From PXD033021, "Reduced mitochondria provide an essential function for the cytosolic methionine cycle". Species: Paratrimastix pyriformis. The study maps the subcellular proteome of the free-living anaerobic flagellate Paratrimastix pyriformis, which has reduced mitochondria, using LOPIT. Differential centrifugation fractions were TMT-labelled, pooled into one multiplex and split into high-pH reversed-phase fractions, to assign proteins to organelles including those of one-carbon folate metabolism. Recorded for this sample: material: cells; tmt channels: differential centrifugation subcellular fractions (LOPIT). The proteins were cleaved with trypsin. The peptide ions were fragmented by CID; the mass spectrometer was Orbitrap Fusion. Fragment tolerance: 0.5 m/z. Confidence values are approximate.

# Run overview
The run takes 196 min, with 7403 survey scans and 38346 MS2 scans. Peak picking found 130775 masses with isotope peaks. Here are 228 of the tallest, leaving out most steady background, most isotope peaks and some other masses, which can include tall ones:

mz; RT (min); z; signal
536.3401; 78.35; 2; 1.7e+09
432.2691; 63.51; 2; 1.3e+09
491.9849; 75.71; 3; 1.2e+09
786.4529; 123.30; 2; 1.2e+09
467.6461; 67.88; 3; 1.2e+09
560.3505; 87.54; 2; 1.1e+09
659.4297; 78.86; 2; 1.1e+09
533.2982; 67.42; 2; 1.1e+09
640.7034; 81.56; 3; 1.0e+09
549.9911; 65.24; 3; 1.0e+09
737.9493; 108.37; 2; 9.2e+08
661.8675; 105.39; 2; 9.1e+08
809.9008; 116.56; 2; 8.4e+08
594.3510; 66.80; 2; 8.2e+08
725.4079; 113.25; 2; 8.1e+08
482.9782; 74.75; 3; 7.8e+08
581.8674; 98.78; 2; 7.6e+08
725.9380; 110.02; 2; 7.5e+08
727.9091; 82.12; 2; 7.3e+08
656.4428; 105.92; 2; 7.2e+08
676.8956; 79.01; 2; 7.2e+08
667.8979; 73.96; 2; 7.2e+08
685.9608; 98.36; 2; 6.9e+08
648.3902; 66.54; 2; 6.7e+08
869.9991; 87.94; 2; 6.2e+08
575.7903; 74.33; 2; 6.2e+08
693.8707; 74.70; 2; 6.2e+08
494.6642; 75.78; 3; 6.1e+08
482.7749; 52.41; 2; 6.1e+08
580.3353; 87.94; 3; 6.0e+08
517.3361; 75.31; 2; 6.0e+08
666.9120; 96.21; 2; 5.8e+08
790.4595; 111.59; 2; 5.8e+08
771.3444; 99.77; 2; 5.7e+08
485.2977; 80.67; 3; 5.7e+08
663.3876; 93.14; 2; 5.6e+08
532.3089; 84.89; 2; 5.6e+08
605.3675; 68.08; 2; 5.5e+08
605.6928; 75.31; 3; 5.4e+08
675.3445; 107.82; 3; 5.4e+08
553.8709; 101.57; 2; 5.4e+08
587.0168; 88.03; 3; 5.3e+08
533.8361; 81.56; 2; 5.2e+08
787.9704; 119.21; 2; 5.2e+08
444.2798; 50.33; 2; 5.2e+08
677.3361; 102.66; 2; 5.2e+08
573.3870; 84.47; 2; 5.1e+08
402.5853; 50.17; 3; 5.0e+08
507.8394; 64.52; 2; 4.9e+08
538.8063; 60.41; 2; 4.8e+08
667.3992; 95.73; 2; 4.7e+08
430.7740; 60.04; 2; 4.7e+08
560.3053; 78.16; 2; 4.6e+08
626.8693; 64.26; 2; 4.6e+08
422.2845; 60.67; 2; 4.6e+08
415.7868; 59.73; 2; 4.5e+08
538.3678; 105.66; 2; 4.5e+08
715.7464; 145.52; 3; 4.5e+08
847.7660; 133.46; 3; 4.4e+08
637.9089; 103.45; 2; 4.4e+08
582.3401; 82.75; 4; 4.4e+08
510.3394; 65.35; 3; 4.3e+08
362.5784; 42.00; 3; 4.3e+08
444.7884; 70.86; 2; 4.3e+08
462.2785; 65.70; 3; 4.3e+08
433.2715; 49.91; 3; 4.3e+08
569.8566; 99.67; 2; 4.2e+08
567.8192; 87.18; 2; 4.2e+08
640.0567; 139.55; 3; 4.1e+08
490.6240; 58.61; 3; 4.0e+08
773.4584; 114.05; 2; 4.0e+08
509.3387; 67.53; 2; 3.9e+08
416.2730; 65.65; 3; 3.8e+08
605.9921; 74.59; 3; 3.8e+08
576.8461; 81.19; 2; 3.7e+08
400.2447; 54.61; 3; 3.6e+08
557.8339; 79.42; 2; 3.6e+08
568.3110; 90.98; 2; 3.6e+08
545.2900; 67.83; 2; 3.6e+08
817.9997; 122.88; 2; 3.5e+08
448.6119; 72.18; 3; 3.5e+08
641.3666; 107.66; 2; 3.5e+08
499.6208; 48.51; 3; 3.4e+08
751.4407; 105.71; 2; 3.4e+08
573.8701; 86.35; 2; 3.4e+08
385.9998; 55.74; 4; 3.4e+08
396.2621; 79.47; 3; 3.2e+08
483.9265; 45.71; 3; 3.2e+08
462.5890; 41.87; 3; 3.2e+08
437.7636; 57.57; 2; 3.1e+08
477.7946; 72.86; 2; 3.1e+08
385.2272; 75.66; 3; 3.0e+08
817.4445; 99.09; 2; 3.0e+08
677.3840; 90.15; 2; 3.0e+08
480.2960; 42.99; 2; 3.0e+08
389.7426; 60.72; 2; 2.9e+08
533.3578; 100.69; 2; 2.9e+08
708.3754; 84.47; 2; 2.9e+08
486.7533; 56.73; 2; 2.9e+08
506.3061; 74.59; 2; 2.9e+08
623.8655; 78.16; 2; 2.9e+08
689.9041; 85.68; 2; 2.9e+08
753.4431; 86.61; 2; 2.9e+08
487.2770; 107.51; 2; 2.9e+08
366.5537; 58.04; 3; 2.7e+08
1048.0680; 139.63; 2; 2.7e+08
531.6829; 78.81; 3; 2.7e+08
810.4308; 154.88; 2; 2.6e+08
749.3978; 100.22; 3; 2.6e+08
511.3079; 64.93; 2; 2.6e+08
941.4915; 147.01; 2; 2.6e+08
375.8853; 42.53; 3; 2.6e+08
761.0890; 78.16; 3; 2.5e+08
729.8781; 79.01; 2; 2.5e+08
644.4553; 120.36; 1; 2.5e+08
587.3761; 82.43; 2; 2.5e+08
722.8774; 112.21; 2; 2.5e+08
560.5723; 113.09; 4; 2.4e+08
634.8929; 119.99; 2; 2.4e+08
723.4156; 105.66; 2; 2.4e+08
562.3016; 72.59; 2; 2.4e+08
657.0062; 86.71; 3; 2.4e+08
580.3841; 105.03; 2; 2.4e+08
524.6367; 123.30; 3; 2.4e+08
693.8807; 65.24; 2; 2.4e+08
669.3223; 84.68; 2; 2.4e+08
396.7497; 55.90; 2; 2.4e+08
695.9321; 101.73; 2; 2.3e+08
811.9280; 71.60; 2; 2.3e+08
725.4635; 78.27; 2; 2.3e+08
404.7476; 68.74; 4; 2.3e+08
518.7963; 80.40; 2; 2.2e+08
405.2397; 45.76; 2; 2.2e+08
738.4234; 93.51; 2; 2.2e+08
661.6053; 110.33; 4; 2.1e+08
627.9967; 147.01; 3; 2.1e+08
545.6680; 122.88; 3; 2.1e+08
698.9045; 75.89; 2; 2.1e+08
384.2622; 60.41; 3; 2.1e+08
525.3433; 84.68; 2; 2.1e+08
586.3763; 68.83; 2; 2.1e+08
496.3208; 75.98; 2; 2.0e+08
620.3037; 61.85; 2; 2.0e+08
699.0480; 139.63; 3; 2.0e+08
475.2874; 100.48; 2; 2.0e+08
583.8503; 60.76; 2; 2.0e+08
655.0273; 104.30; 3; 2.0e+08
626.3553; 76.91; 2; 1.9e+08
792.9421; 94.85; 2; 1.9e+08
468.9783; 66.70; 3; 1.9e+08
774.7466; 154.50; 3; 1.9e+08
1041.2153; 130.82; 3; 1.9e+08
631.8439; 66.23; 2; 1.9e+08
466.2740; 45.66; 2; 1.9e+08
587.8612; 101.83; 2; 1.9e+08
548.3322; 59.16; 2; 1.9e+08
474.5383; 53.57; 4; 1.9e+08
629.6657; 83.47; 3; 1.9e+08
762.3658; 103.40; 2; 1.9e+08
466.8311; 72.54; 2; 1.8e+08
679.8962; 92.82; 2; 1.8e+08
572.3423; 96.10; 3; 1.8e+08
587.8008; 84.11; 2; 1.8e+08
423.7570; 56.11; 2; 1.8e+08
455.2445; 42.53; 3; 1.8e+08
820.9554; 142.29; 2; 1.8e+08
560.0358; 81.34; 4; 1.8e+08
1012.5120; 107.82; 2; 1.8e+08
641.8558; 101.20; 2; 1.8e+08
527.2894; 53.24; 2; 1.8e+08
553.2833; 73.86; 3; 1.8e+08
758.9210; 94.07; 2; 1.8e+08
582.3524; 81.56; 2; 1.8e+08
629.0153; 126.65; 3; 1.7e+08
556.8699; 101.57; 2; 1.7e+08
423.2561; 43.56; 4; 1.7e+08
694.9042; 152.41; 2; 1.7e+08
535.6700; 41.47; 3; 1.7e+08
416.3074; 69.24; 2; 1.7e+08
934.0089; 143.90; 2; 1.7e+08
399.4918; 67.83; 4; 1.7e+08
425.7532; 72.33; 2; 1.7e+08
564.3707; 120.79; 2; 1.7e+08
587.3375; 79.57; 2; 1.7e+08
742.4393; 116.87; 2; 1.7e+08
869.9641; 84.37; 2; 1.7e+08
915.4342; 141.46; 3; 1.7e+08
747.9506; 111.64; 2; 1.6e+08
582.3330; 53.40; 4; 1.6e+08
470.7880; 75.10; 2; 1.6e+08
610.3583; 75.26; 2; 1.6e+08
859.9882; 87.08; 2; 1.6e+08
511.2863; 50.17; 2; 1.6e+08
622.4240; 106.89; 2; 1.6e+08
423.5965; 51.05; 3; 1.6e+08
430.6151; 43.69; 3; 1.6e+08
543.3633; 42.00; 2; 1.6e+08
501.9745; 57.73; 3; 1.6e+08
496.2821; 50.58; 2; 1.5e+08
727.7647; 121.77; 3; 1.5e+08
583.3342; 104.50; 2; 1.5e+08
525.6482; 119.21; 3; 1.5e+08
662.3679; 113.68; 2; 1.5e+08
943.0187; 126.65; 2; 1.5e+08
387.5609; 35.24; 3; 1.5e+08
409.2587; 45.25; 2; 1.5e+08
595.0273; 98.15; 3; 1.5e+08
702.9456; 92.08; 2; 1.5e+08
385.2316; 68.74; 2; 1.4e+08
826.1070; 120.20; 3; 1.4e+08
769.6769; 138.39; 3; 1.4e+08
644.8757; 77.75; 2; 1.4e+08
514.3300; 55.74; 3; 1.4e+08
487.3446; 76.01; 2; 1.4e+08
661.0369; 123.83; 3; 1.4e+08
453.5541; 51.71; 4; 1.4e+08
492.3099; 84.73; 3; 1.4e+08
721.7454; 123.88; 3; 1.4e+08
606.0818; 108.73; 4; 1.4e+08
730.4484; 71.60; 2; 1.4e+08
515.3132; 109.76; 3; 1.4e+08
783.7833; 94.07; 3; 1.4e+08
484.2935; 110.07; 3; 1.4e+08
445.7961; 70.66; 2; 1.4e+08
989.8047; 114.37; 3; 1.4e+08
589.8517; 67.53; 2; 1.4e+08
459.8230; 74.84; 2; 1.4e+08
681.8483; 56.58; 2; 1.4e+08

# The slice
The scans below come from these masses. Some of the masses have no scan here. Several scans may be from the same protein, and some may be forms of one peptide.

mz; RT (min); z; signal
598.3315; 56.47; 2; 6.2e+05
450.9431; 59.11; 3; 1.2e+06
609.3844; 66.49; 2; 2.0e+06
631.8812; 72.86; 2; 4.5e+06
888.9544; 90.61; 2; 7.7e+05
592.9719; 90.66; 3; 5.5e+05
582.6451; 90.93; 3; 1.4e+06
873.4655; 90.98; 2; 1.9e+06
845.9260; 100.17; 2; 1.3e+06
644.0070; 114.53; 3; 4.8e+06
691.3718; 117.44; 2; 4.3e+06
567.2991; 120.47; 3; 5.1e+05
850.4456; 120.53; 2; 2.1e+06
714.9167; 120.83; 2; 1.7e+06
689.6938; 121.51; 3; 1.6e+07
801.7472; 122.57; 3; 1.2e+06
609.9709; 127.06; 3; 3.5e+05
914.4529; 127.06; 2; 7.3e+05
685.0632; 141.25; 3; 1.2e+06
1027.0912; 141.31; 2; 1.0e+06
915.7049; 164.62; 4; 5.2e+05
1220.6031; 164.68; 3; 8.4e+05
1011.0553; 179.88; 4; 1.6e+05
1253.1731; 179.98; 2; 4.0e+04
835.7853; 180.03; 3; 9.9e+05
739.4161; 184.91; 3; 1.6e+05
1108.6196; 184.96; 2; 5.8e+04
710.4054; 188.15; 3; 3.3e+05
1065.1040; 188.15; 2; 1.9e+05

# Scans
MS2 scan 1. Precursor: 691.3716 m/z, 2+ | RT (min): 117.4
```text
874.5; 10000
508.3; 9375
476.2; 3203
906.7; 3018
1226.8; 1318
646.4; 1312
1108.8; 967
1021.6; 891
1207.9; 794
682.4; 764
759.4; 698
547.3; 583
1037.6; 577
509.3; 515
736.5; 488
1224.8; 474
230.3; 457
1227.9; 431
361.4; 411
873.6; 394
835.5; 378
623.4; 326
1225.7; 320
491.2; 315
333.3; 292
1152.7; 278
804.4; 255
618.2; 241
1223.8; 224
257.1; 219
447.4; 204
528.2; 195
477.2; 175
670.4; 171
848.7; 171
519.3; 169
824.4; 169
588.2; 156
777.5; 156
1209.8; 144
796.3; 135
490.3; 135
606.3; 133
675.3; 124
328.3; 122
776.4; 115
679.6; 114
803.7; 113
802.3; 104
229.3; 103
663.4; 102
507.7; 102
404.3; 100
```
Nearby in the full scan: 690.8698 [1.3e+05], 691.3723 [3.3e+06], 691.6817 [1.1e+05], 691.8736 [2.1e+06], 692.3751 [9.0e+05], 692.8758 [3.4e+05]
Proposed peptides: {"(+229.16)-MDAVLDYAVR": 0.99}
Source protein: Tubulin gamma chain (PAPYR_7514, A0ABQ8UFI4)
Identified fragments: y2-NH3 at 257.1, a1 at 333.3, b1 at 361.4, b2 at 476.2, b2 M+1 at 477.2, y4 at 508.3, y4 M+1 at 509.3, b3 at 547.3, y5 at 623.4, b4 at 646.4, prec-H2O++ at 682.4, y6 at 736.5, b5 at 759.4, y7 at 835.5, b6 at 874.5, y8 at 906.7, y9 at 1021.6, b7 at 1037.6, b8 at 1108.8, b9 at 1207.9

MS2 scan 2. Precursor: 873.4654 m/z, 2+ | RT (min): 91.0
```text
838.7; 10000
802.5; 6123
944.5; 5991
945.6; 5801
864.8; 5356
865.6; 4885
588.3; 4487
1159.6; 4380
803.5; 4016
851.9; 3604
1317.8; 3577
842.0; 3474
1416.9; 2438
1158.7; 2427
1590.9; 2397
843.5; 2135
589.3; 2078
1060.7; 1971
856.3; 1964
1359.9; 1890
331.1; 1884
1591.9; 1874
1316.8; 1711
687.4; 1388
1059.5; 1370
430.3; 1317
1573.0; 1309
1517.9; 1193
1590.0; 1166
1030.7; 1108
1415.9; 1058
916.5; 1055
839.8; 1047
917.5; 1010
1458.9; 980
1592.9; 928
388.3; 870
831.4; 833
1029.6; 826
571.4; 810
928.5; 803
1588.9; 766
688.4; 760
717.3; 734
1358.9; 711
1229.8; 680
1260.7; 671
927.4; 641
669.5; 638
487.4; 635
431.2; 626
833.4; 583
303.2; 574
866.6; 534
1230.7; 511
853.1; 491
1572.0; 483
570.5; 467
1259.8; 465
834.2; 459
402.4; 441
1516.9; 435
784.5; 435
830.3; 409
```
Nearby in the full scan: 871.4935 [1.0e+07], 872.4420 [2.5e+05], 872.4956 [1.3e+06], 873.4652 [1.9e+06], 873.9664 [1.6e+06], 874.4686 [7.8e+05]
Proposed peptides: {"(+229.16)-TVGTVDNLEAEVNR": 0.99}
Source protein: glutamine--fructose-6-phosphate transaminase (isomerizing) (PAPYR_7216, A0ABQ8UDD4)
Identified fragments: a1 at 303.2, b1 at 331.1, y3 at 388.3, a2 at 402.4, b2 at 430.3, b3 at 487.4, y5 or b4 at 588.3, b5-H2O at 669.5, b5 at 687.4, b5 M+1 at 688.4, y6 at 717.3, b6-H2O at 784.5, b6 at 802.5, b6 M+1 at 803.5, y7 at 830.3, prec-H2O++ at 864.8, b7 at 916.5, y8-NH3 at 927.4, y8 at 944.5, b8 at 1029.6, y9 at 1059.5, b9 or y10 at 1158.7, b10 at 1229.8, b10 M+1 at 1230.7, y11 at 1259.8, y12 at 1316.8, b11 at 1358.9, y13 at 1415.9, b13 at 1572.0

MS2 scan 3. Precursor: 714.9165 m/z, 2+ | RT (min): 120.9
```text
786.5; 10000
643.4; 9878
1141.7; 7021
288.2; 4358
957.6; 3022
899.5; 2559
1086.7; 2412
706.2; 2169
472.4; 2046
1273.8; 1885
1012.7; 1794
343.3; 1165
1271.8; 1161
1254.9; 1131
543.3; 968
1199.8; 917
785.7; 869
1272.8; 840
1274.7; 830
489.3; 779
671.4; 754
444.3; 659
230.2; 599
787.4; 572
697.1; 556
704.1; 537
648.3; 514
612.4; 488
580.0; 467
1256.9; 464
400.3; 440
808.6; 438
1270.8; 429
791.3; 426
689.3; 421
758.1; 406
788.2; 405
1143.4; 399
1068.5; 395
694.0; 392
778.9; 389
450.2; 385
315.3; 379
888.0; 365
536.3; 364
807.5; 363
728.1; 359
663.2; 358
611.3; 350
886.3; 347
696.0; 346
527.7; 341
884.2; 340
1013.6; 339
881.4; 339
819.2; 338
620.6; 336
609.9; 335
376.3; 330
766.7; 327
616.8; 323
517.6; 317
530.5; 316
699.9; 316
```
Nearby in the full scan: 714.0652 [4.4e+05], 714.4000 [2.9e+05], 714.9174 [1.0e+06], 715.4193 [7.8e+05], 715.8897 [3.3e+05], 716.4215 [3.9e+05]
Proposed peptides: {"(+229.16)-LEAQDILELR": 0.99}
Source protein: Tubulin gamma chain (PAPYR_7514, A0ABQ8UFI4)
Identified fragments: y2 at 288.2, a1 at 315.3, b1 at 343.3, y3-NH3 at 400.3, a2 at 444.3, b2 at 472.4, y4 at 530.5, b3 at 543.3, y5 at 643.4, b4 at 671.4, prec-H2O++ at 706.2, b5 at 786.5, b5 M+1 at 787.4, b6-H2O at 881.4, b6 at 899.5, y8 at 957.6, b7 at 1012.7, b7 M+1 at 1013.6, y9-H2O at 1068.5, y9 at 1086.7, b8 at 1141.7, b9 at 1254.9

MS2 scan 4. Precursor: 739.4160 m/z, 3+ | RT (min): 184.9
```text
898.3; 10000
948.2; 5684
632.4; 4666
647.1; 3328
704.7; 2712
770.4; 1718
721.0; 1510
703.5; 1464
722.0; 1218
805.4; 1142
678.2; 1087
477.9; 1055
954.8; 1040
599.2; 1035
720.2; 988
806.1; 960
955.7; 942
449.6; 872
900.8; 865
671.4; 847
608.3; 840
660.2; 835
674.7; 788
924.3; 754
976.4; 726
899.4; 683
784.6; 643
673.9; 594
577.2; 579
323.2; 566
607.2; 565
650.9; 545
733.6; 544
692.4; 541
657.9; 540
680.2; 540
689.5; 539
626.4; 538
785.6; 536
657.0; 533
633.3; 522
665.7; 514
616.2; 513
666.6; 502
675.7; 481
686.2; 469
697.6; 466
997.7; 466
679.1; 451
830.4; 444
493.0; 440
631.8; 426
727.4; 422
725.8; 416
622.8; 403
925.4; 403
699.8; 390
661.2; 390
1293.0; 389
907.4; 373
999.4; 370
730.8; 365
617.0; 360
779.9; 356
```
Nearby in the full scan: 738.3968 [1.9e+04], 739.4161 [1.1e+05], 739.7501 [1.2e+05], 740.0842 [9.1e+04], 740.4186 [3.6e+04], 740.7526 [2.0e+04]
Proposed peptides: {"(+229.16)-LVTQLLGPQIFVANAVGC(+57.02)S": 0.90}
Source protein: Pyruvate:ferredoxin oxidoreductase (PAPYR_7937, A0ABQ8UEB4)
Identified fragments: y3 at 323.2, b6++ at 449.6, b7++ at 477.9, y5 at 493.0, y6 at 607.2, b10++ at 647.1, y7-H2O at 660.2, b4 at 671.4, y7 at 678.2, y7 M+1 at 679.1, b11++ at 720.2, b12++ at 770.4, b5 at 784.6, b13++ at 805.4, b15++ at 898.3, y9 at 924.3, y9 M+1 at 925.4, b7 at 954.8

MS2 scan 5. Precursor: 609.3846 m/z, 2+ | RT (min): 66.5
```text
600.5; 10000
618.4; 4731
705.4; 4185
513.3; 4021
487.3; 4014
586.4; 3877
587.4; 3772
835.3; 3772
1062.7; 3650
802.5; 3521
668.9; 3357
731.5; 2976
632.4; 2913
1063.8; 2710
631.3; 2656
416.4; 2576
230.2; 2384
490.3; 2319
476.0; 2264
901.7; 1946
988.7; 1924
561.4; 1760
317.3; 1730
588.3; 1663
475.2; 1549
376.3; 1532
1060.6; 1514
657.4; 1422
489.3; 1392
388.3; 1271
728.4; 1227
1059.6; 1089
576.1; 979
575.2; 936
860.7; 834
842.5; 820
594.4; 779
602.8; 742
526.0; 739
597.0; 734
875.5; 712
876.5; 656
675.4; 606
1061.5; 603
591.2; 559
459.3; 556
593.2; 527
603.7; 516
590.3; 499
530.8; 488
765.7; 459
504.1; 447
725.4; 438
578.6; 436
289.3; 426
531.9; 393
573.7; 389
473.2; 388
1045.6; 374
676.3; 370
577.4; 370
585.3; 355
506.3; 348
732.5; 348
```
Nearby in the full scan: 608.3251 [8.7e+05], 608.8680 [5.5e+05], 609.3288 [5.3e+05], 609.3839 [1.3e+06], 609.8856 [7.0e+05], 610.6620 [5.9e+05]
Proposed peptides: {"(+229.16)-SVALGANK(+229.16)": 0.99}
Source protein: Pyruvate:ferredoxin oxidoreductase (PAPYR_7937, A0ABQ8UEB4)
Identified fragments: a1 at 289.3, b1 at 317.3, y1 at 376.3, a2 at 388.3, b2 at 416.4, a3 at 459.3, b3 at 487.3, y2 at 490.3, y3 at 561.4, prec-H2O++ at 600.5, y4 at 618.4, b5 at 657.4, b6 at 728.4, y5 at 731.5, y5 M+1 at 732.5, y6 at 802.5, b7 at 842.5, y7 at 901.7

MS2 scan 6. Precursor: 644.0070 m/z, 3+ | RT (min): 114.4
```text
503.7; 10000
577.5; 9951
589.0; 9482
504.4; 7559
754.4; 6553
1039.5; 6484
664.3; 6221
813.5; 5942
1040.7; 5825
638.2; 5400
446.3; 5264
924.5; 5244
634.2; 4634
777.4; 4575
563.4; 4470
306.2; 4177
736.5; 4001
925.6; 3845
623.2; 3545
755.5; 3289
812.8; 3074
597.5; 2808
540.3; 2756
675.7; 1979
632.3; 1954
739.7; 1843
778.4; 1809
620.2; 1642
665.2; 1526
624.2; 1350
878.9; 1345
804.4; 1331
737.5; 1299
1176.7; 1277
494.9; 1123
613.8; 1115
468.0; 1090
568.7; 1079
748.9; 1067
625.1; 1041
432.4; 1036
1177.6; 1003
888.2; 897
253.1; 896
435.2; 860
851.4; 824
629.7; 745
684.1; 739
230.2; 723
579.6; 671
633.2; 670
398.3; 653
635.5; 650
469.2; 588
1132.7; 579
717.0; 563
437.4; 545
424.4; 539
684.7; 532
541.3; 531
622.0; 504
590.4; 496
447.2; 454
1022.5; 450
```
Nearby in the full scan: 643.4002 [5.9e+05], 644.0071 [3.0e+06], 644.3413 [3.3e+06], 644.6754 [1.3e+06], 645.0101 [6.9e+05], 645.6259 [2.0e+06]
Proposed peptides: {"(+229.16)-PAAATLHDFLTQEMR": 0.99}
Source protein: Pyruvate:ferredoxin oxidoreductase (PAPYR_7937, A0ABQ8UEB4)
Identified fragments: y2 at 306.2, b2 at 398.3, y3 at 435.2, b7-H2O++ at 437.4, b7++ at 446.3, b8-H2O++ at 494.9, b8++ at 503.7, b4 at 540.3, b4 M+1 at 541.3, y4 at 563.4, b9++ at 577.5, y9++ at 589.0, b10++ at 634.2, prec-H2O+++ at 638.2, y5 at 664.3, y5 M+1 at 665.2, b11-H2O++ at 675.7, b11++ at 684.7, b6-H2O at 736.5, b6-H2O M+1 at 737.5, b12-H2O++ at 739.7, b12++ at 748.9, b6 at 754.4, b6 M+1 at 755.5, y6 at 777.4, y6 M+1 at 778.4, b13-NH3++ or b13-H2O++ at 804.4, b13++ at 812.8, b14++ at 878.9, y7 at 924.5, y7 M+1 at 925.6, y8-NH3 at 1022.5, y8 at 1039.5, y9 at 1176.7, y9 M+1 at 1177.6

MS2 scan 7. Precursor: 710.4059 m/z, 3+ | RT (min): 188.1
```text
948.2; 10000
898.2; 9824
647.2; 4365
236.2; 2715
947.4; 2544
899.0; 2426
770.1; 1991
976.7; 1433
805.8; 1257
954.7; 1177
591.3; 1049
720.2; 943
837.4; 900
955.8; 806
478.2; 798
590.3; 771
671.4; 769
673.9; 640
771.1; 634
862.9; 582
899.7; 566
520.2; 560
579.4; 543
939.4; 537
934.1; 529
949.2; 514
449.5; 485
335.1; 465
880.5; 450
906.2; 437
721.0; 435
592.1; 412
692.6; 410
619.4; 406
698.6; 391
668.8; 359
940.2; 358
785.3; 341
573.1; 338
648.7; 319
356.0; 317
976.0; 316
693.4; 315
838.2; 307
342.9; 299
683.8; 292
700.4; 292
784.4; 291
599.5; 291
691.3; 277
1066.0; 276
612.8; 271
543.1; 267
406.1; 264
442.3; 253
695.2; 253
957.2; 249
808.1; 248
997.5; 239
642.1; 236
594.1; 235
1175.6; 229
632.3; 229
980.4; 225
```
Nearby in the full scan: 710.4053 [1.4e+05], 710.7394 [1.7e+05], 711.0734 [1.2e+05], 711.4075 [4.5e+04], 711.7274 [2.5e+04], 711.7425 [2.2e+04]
Compared with scan 4, this peptide measures about 87.03 Da lighter. The peaks in common include that scan's b4, b7, b10++, b12++, b13++ and b15++. Moved by the same mass: scan 4's y3 to 236.2 (y2 here), y5 to 406.1 (y4 here), y6 to 520.2 (y5 here), y7 to 591.3 (y6 here), y9 to 837.4 (y8 here).
Proposed peptides: {"(+229.16)-LVTQLLGPQIFVANAVGC(+57.02)": 0.90}
Source protein: Pyruvate:ferredoxin oxidoreductase (PAPYR_7937, A0ABQ8UEB4)
Identified fragments: y2 at 236.2, y3 at 335.1, y4 at 406.1, b2 at 442.3, y5 at 520.2, y6 at 591.3, y6 M+1 at 592.1, b10++ at 647.2, b4 at 671.4, b12++ at 770.1, b13++ at 805.8, y8 at 837.4, y8 M+1 at 838.2, b15++ at 898.2, b16++ at 947.4, b7 at 954.7, b7 M+1 at 955.8, y11 at 1175.6

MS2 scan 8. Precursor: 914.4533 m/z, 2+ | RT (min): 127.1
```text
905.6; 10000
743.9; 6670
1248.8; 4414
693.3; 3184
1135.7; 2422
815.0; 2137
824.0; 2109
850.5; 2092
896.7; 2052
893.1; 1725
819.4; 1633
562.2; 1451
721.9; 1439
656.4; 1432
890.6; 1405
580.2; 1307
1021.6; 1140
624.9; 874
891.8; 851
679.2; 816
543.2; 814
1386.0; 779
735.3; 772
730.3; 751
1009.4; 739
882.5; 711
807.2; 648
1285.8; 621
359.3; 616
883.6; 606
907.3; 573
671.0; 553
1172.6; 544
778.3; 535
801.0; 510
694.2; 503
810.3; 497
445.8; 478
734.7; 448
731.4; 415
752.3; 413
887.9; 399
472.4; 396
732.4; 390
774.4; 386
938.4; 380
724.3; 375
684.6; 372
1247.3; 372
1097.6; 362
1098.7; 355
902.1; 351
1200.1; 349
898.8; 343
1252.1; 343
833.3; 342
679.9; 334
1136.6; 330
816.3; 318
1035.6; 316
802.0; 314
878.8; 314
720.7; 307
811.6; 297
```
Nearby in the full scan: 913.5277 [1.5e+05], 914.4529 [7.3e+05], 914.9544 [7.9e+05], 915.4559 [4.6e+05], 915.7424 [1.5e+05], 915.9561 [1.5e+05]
Proposed peptides: {"(+229.16)-ELALYAMNLHTC(+57.02)Y": 0.99}
Source protein: Pyruvate:ferredoxin oxidoreductase (PAPYR_7937, A0ABQ8UEB4)
Identified fragments: b1 at 359.3, b2 at 472.4, b3 at 543.2, y4-H2O at 562.2, y4 at 580.2, b4 at 656.4, y11++ at 679.2, y5 at 693.3, y5 M+1 at 694.2, b11++ at 743.9, b12-H2O++ at 815.0, b5 at 819.4, b12++ at 824.0, b6 at 890.6, prec-H2O++ at 905.6, y7 at 938.4, y8 at 1009.4, b7 at 1021.6, b8 at 1135.7, b8 M+1 at 1136.6, y9 at 1172.6, b9 at 1248.8

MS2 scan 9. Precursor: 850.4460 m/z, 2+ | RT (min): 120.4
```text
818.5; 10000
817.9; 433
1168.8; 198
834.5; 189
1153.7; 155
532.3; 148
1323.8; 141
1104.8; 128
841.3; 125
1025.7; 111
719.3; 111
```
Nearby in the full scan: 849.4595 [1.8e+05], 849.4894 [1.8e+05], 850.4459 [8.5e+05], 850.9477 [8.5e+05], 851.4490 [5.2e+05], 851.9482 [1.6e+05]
Proposed peptides: {"(+229.16)-M(+15.99)AVQSGYWPLFR": 0.90}
Source protein: Pyruvate:ferredoxin oxidoreductase (PAPYR_7937, A0ABQ8UEB4)
Identified fragments: b8 at 1168.8

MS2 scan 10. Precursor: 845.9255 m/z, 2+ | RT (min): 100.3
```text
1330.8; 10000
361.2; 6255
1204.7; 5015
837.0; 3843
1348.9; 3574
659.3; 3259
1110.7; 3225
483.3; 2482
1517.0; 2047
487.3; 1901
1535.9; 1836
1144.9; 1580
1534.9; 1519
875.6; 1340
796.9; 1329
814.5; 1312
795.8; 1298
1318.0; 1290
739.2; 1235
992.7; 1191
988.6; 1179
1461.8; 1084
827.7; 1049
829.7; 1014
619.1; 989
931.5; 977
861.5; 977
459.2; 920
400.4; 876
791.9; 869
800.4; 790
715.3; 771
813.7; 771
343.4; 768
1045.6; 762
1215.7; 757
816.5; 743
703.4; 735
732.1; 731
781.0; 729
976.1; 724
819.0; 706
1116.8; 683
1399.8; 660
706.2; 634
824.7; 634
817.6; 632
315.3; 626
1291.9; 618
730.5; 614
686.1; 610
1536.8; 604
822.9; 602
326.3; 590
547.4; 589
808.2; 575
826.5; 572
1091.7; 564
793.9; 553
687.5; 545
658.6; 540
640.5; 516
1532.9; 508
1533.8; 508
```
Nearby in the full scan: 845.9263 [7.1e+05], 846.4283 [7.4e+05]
Proposed peptides: {"(+229.16)-LGSPMC(+57.02)IGVADGER": 0.99}
Source protein: glutamine--fructose-6-phosphate transaminase (isomerizing) (PAPYR_7216, A0ABQ8UDD4)
Identified fragments: a1 at 315.3, y3 at 361.2, b2 at 400.4, y4-NH3 or a3 at 459.2, b3 at 487.3, y5 at 547.4, a5 at 687.5, y7 at 703.4, y8 at 816.5, prec-H2O++ at 837.0, b6 at 875.6, b7 at 988.6, b8 at 1045.6, a9 at 1116.8, b9 at 1144.9, y11 at 1204.7, b10 at 1215.7, y12 at 1291.9, b11 at 1330.8, y13 at 1348.9, b13 at 1517.0

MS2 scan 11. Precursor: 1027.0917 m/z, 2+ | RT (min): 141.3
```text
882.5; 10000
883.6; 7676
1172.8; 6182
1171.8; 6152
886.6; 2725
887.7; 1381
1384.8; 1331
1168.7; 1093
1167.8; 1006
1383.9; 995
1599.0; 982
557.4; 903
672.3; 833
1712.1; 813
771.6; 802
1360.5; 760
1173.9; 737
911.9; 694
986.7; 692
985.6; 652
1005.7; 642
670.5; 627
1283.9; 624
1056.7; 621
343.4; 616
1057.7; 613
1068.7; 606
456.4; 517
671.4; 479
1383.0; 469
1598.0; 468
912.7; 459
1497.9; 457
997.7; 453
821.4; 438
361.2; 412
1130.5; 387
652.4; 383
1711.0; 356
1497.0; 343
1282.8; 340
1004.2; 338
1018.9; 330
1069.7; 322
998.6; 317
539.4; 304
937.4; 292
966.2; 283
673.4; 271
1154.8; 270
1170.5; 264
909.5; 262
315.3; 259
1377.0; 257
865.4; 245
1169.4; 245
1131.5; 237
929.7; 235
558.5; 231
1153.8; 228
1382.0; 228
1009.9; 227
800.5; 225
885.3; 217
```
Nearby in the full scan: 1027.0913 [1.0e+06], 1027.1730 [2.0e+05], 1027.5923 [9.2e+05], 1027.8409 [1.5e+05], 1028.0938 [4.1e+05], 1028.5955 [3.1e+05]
Proposed peptides: {"(+229.16)-IITITDVADPLPTAVER": 0.99}
Source protein: glutamine--fructose-6-phosphate transaminase (isomerizing) (PAPYR_7216, A0ABQ8UDD4)
Identified fragments: a1 at 315.3, b1 at 343.4, b3-H2O at 539.4, b3 at 557.4, b4-H2O at 652.4, b4 at 670.5, y6 at 672.3, y6 M+1 at 673.4, b5 at 771.6, y8 at 882.5, b6 at 886.6, b6 M+1 at 887.7, b7 at 985.6, y9 at 997.7, y9 M+1 at 998.6, b8 at 1056.7, y10 at 1068.7, y10 M+1 at 1069.7, b9-H2O at 1153.8, y11 at 1167.8, b9 at 1171.8, y12 at 1282.8, b11 at 1382.0, y13 at 1383.9, y14 at 1497.0, y15 at 1598.0, y16 at 1711.0

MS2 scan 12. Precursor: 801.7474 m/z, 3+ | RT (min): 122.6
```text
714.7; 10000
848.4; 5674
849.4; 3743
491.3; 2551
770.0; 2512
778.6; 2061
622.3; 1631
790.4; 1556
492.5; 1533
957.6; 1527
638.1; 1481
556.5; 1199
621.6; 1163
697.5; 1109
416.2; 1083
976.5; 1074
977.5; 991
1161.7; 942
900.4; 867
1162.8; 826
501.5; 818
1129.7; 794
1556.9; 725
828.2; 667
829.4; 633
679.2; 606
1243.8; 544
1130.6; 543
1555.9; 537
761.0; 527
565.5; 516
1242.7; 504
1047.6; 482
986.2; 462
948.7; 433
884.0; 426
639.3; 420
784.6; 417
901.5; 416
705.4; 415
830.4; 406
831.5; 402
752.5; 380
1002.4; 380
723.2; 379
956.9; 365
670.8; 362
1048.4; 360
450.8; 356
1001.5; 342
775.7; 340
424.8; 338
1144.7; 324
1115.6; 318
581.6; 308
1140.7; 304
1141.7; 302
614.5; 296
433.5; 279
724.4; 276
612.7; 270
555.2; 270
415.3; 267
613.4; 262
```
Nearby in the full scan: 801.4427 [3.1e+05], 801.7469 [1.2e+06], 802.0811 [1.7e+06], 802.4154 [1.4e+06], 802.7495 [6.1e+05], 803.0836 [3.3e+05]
Proposed peptides: {"(+229.16)-WPTSGAATQLNAQPLFSNDR": 0.99}
Source protein: glutamine--fructose-6-phosphate transaminase (isomerizing) (PAPYR_7216, A0ABQ8UDD4)
Identified fragments: b1 at 416.2, y7++ at 424.8, y4 at 491.3, b8++ at 501.5, b3 at 614.5, b10++ at 622.3, y5 or y11++ at 638.1, b12++ at 714.7, y13++ at 752.5, b13++ at 778.6, y7 at 848.4, y7 M+1 at 849.4, b7 at 900.4, b7 M+1 at 901.5, y8 at 976.5, b8 at 1001.5, y9 at 1047.6, y9 M+1 at 1048.4, b9 at 1129.7, b9 M+1 at 1130.6, y10 at 1161.7, y10 M+1 at 1162.8, b10 at 1242.7, b13 at 1555.9

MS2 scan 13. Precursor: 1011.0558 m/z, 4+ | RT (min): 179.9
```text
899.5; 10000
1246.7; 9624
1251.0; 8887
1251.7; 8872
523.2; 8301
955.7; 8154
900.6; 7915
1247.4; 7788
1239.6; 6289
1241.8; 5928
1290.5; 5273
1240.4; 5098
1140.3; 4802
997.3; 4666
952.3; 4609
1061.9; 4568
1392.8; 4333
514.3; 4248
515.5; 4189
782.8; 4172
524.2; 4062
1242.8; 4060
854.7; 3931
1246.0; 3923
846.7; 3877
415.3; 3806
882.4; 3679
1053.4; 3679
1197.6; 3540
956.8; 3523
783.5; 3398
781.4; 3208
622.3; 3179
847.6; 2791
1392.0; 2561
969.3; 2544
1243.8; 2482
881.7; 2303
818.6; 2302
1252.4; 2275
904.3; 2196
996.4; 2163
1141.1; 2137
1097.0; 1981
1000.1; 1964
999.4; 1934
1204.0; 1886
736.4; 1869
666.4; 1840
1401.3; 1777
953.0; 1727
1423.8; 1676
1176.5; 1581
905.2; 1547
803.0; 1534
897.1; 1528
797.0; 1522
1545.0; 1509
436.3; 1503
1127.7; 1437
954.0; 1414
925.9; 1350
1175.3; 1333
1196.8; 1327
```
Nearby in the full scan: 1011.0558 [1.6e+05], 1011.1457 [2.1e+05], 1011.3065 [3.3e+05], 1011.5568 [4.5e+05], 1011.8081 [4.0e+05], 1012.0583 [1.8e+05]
Proposed peptides: unassigned

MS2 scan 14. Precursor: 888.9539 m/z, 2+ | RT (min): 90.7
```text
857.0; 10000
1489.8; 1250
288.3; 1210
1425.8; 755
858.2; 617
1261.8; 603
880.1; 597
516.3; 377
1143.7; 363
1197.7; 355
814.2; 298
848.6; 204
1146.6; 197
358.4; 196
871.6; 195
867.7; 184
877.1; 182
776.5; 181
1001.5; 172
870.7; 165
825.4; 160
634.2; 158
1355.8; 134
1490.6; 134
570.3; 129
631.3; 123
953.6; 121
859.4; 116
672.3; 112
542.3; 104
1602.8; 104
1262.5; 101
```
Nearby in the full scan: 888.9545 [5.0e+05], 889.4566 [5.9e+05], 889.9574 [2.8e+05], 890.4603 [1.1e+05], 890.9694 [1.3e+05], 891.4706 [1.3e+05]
Proposed peptides: {"(+229.16)-QM(+15.99)EAALQEDIDLR": 0.99}
Source protein: Pyruvate:ferredoxin oxidoreductase (PAPYR_7937, A0ABQ8UEB4)
Identified fragments: y2 at 288.3, y4 at 516.3, prec-H2O++ at 880.1, y10 at 1143.7, b8 at 1146.6, b9 at 1261.8, b11 at 1489.8, b12 at 1602.8

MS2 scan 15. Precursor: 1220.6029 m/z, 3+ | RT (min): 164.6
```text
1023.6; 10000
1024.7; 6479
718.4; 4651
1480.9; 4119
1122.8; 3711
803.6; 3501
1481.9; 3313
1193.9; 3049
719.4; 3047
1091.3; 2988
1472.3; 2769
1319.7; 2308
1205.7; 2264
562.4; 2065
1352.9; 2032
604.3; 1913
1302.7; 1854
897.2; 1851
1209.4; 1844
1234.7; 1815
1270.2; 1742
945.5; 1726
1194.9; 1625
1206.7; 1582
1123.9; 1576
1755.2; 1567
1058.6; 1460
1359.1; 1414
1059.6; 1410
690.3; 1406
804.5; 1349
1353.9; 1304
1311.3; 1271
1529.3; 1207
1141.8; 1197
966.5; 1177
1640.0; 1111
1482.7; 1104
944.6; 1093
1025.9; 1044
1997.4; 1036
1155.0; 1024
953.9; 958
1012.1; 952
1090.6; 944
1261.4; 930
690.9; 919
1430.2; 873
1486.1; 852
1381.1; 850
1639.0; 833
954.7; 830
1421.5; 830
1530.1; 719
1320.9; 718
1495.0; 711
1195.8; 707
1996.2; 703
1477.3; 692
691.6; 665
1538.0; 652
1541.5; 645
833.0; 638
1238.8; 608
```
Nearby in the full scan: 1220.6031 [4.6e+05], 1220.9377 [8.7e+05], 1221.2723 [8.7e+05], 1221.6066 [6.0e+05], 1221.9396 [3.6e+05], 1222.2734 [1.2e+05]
Proposed peptides: {"(+229.16)-NLFNPENFFQGTDGGGAGNNWAVGYLQGEK(+229.16)": 0.99}
Source protein: Tubulin gamma chain (PAPYR_7514, A0ABQ8UFI4)
Identified fragments: y3 at 562.4, b3 at 604.3, b4 at 718.4, y5 at 803.6, y5 M+1 at 804.5, y13++ at 833.0, y15++ at 897.2, b6 at 944.6, y17++ or b16-H2O++ at 953.9, y6 at 966.5, y7 at 1023.6, y7 M+1 at 1024.7, b7 at 1058.6, y20++ at 1090.6, y8 at 1122.8, y8 M+1 at 1123.9, y21++ at 1155.0, y9 at 1193.9, y9 M+1 at 1194.9, b8 at 1205.7, b8 M+1 at 1206.7, b9 at 1352.9, b9 M+1 at 1353.9, y24++ at 1359.1, b10 at 1480.9, b10 M+1 at 1481.9, b26++ at 1486.1, b11 at 1538.0, b12 at 1639.0, b17 at 1996.2, b17 M+1 at 1997.4

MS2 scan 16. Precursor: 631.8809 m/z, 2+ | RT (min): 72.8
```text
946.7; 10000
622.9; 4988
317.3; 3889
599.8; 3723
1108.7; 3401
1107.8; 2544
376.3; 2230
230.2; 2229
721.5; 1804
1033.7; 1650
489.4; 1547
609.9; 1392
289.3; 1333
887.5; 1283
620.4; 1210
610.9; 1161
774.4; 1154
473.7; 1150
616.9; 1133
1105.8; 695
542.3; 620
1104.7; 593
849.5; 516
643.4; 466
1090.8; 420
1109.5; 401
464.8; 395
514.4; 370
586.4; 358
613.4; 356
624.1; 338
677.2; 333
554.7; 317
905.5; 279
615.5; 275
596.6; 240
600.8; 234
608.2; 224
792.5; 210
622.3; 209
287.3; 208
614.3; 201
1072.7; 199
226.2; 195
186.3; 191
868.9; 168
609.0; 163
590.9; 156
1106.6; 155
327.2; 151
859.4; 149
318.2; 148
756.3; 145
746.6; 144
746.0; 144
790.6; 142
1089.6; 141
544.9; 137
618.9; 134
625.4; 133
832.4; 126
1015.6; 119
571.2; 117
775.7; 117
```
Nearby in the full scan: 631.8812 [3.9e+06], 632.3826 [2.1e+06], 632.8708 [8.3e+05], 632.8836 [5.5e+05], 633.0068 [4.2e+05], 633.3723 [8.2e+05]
Proposed peptides: {"(+229.16)-NELGMLK(+229.16)": 0.98}
Source protein: Uncharacterized protein (PAPYR_6945, A0ABQ8UGP2)
Identified fragments: y1 at 376.3, y2 at 489.4, b3 at 586.4, y3 at 620.4, prec-H2O++ at 622.9, b4 at 643.4, b5 at 774.4, b6 at 887.5

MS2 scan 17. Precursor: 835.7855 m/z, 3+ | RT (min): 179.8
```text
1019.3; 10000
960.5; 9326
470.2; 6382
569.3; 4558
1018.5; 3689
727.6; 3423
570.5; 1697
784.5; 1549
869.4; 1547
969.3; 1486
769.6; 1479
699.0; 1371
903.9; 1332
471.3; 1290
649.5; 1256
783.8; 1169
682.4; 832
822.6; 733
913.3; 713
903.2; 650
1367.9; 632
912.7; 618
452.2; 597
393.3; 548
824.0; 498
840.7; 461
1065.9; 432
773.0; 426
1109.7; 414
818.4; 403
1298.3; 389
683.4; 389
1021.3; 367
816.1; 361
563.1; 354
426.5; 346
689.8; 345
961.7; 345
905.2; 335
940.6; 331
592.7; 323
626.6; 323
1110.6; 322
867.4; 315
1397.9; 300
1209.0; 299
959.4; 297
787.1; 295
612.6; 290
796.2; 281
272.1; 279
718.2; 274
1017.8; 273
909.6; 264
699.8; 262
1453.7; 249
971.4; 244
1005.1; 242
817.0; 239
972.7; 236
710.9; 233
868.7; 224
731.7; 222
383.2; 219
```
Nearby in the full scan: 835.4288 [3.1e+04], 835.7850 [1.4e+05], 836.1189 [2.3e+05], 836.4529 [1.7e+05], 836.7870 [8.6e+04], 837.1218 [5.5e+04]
Proposed peptides: {"(+229.16)-YPGYMNNDLVGLVASLVPTPR": 0.99}
Source protein: Tubulin gamma chain (PAPYR_7514, A0ABQ8UFI4)
Identified fragments: y2 at 272.1, b1 at 393.3, y4-H2O at 452.2, y4 at 470.2, y4 M+1 at 471.3, y5 at 569.3, y5 M+1 at 570.5, b9++ at 649.5, y6 at 682.4, y6 M+1 at 683.4, b10-H2O++ at 689.8, b10++ at 699.0, b11++ at 727.6, y7 at 769.6, b12++ at 783.8, b14++ at 869.4, b15-H2O++ or b15-NH3++ at 903.9, b16-H2O++ at 960.5, b16++ at 969.3, b17++ at 1018.5, y11 at 1109.7, y11 M+1 at 1110.6, b11 at 1453.7

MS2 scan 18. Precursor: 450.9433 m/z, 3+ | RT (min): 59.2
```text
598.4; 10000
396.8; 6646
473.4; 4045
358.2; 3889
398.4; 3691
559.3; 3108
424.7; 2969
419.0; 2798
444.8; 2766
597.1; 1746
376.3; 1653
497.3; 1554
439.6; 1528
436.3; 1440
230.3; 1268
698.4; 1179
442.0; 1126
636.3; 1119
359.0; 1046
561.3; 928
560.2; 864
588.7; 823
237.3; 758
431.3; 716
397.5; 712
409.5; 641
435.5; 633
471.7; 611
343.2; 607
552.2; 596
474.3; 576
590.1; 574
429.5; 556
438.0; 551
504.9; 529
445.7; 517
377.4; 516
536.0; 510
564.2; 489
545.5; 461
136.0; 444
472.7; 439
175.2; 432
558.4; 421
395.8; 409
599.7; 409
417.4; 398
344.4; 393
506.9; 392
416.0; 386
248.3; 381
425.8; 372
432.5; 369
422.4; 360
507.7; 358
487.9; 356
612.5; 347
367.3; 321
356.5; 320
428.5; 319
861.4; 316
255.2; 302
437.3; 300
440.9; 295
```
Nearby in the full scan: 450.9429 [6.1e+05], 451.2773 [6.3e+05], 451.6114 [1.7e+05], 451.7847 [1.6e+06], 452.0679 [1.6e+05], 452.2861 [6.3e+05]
Proposed peptides: {"(+229.16)-LTDRYPK(+229.16)": 0.95}
Source protein: Tubulin gamma chain (PAPYR_7514, A0ABQ8UFI4)
Identified fragments: immonium Y at 136.0, b1 at 343.2, b4++ or y1-H2O at 358.2, y1 at 376.3, y1 M+1 at 377.4, y4++ at 396.8, b5++ at 439.6, y2 at 473.4, y2 M+1 at 474.3, y6++ at 504.9, b3 at 559.3, b3 M+1 at 560.2, y3 at 636.3, b4-NH3 at 698.4

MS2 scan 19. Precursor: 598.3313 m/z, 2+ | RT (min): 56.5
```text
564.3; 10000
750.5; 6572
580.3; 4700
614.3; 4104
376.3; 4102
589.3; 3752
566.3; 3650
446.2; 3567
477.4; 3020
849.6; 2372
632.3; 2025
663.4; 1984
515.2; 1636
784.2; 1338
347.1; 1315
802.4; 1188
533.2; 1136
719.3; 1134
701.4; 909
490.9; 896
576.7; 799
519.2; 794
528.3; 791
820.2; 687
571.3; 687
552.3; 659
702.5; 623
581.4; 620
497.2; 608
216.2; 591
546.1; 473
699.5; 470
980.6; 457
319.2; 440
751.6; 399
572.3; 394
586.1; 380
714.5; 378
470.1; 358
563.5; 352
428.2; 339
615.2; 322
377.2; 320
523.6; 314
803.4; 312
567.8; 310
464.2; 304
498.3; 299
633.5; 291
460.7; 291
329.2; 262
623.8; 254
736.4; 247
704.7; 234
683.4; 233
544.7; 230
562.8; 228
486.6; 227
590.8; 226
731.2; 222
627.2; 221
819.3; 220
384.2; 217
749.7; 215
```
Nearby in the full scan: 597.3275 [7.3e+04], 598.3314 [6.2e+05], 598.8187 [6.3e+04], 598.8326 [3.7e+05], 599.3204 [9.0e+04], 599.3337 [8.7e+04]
Proposed peptides: {"NTMVSVSTK(+229.16)": 0.99}
Source protein: Tubulin gamma chain (PAPYR_7514, A0ABQ8UFI4)
Identified fragments: b2 at 216.2, a3 at 319.2, b3-H2O at 329.2, b3 at 347.1, y1 at 376.3, y1 M+1 at 377.2, b4-H2O at 428.2, b4 at 446.2, y2 at 477.4, y7++ at 490.9, b5-H2O at 515.2, b5 at 533.2, y3 at 564.3, prec-H2O++ at 589.3, b6-H2O at 614.3, b6 at 632.3, y4 at 663.4, b7-H2O at 701.4, b7 at 719.3, y5 at 750.5, y5 M+1 at 751.6, b8-H2O at 802.4, y6 at 849.6, y7 at 980.6

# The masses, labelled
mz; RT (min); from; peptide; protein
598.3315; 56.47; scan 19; NTMVSVSTK(+229.16); Tubulin gamma chain (A0ABQ8UFI4)
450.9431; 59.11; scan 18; (+229.16)-LTDRYPK(+229.16); Tubulin gamma chain (A0ABQ8UFI4)
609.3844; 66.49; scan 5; (+229.16)-SVALGANK(+229.16); Pyruvate:ferredoxin oxidoreductase (A0ABQ8UEB4)
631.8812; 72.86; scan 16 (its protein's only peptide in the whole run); (+229.16)-NELGMLK(+229.16); Uncharacterized protein (A0ABQ8UGP2) (rests on one peptide)
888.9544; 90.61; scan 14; (+229.16)-QM(+15.99)EAALQEDIDLR; Pyruvate:ferredoxin oxidoreductase (A0ABQ8UEB4)
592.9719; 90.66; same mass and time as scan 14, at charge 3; (+229.16)-QM(+15.99)EAALQEDIDLR; Pyruvate:ferredoxin oxidoreductase (A0ABQ8UEB4)
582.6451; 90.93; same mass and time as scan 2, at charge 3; (+229.16)-TVGTVDNLEAEVNR; glutamine--fructose-6-phosphate transaminase (isomerizing) (A0ABQ8UDD4)
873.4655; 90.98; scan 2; (+229.16)-TVGTVDNLEAEVNR; glutamine--fructose-6-phosphate transaminase (isomerizing) (A0ABQ8UDD4)
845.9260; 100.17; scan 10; (+229.16)-LGSPMC(+57.02)IGVADGER; glutamine--fructose-6-phosphate transaminase (isomerizing) (A0ABQ8UDD4)
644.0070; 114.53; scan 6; (+229.16)-PAAATLHDFLTQEMR; Pyruvate:ferredoxin oxidoreductase (A0ABQ8UEB4)
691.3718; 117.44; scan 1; (+229.16)-MDAVLDYAVR; Tubulin gamma chain (A0ABQ8UFI4)
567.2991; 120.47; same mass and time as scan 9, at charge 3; (+229.16)-M(+15.99)AVQSGYWPLFR; Pyruvate:ferredoxin oxidoreductase (A0ABQ8UEB4)
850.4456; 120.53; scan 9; (+229.16)-M(+15.99)AVQSGYWPLFR; Pyruvate:ferredoxin oxidoreductase (A0ABQ8UEB4)
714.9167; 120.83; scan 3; (+229.16)-LEAQDILELR; Tubulin gamma chain (A0ABQ8UFI4)
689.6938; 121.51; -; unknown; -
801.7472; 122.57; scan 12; (+229.16)-WPTSGAATQLNAQPLFSNDR; glutamine--fructose-6-phosphate transaminase (isomerizing) (A0ABQ8UDD4)
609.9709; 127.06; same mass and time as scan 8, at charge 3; (+229.16)-ELALYAMNLHTC(+57.02)Y; Pyruvate:ferredoxin oxidoreductase (A0ABQ8UEB4)
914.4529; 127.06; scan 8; (+229.16)-ELALYAMNLHTC(+57.02)Y; Pyruvate:ferredoxin oxidoreductase (A0ABQ8UEB4)
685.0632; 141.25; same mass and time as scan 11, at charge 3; (+229.16)-IITITDVADPLPTAVER; glutamine--fructose-6-phosphate transaminase (isomerizing) (A0ABQ8UDD4)
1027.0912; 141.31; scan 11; (+229.16)-IITITDVADPLPTAVER; glutamine--fructose-6-phosphate transaminase (isomerizing) (A0ABQ8UDD4)
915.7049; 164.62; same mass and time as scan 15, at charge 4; (+229.16)-NLFNPENFFQGTDGGGAGNNWAVGYLQGEK(+229.16); Tubulin gamma chain (A0ABQ8UFI4)
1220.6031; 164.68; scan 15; (+229.16)-NLFNPENFFQGTDGGGAGNNWAVGYLQGEK(+229.16); Tubulin gamma chain (A0ABQ8UFI4)
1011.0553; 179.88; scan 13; unknown; -
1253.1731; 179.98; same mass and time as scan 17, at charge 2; (+229.16)-YPGYMNNDLVGLVASLVPTPR; Tubulin gamma chain (A0ABQ8UFI4)
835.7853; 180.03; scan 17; (+229.16)-YPGYMNNDLVGLVASLVPTPR; Tubulin gamma chain (A0ABQ8UFI4)
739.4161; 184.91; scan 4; (+229.16)-LVTQLLGPQIFVANAVGC(+57.02)S; Pyruvate:ferredoxin oxidoreductase (A0ABQ8UEB4)
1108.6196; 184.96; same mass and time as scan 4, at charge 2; (+229.16)-LVTQLLGPQIFVANAVGC(+57.02)S; Pyruvate:ferredoxin oxidoreductase (A0ABQ8UEB4)
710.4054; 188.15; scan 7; (+229.16)-LVTQLLGPQIFVANAVGC(+57.02); Pyruvate:ferredoxin oxidoreductase (A0ABQ8UEB4)
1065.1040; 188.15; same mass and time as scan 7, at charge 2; (+229.16)-LVTQLLGPQIFVANAVGC(+57.02); Pyruvate:ferredoxin oxidoreductase (A0ABQ8UEB4)

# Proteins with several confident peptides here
- Scans 1, 3, 15, 17, 18 and 19: 6 peptides of Tubulin gamma chain (PAPYR_7514, A0ABQ8UFI4). These scans cover residues 84-113, 157-163, 244-264, 301-309, 928-937 and 1289-1298 of its 1318 residues.
- Scans 2, 10, 11 and 12: 4 peptides of glutamine--fructose-6-phosphate transaminase (isomerizing) (PAPYR_7216, A0ABQ8UDD4). These scans cover residues 48-61, 82-101, 183-196 and 557-573 of its 625 residues.
- Scans 4, 5, 6, 7, 8, 9 and 14: 7 peptides of Pyruvate:ferredoxin oxidoreductase (PAPYR_7937, A0ABQ8UEB4). These scans cover residues 875-893, 1049-1061, 1064-1071, 1114-1125, 1159-1173 and 1187-1199 of its 1274 residues.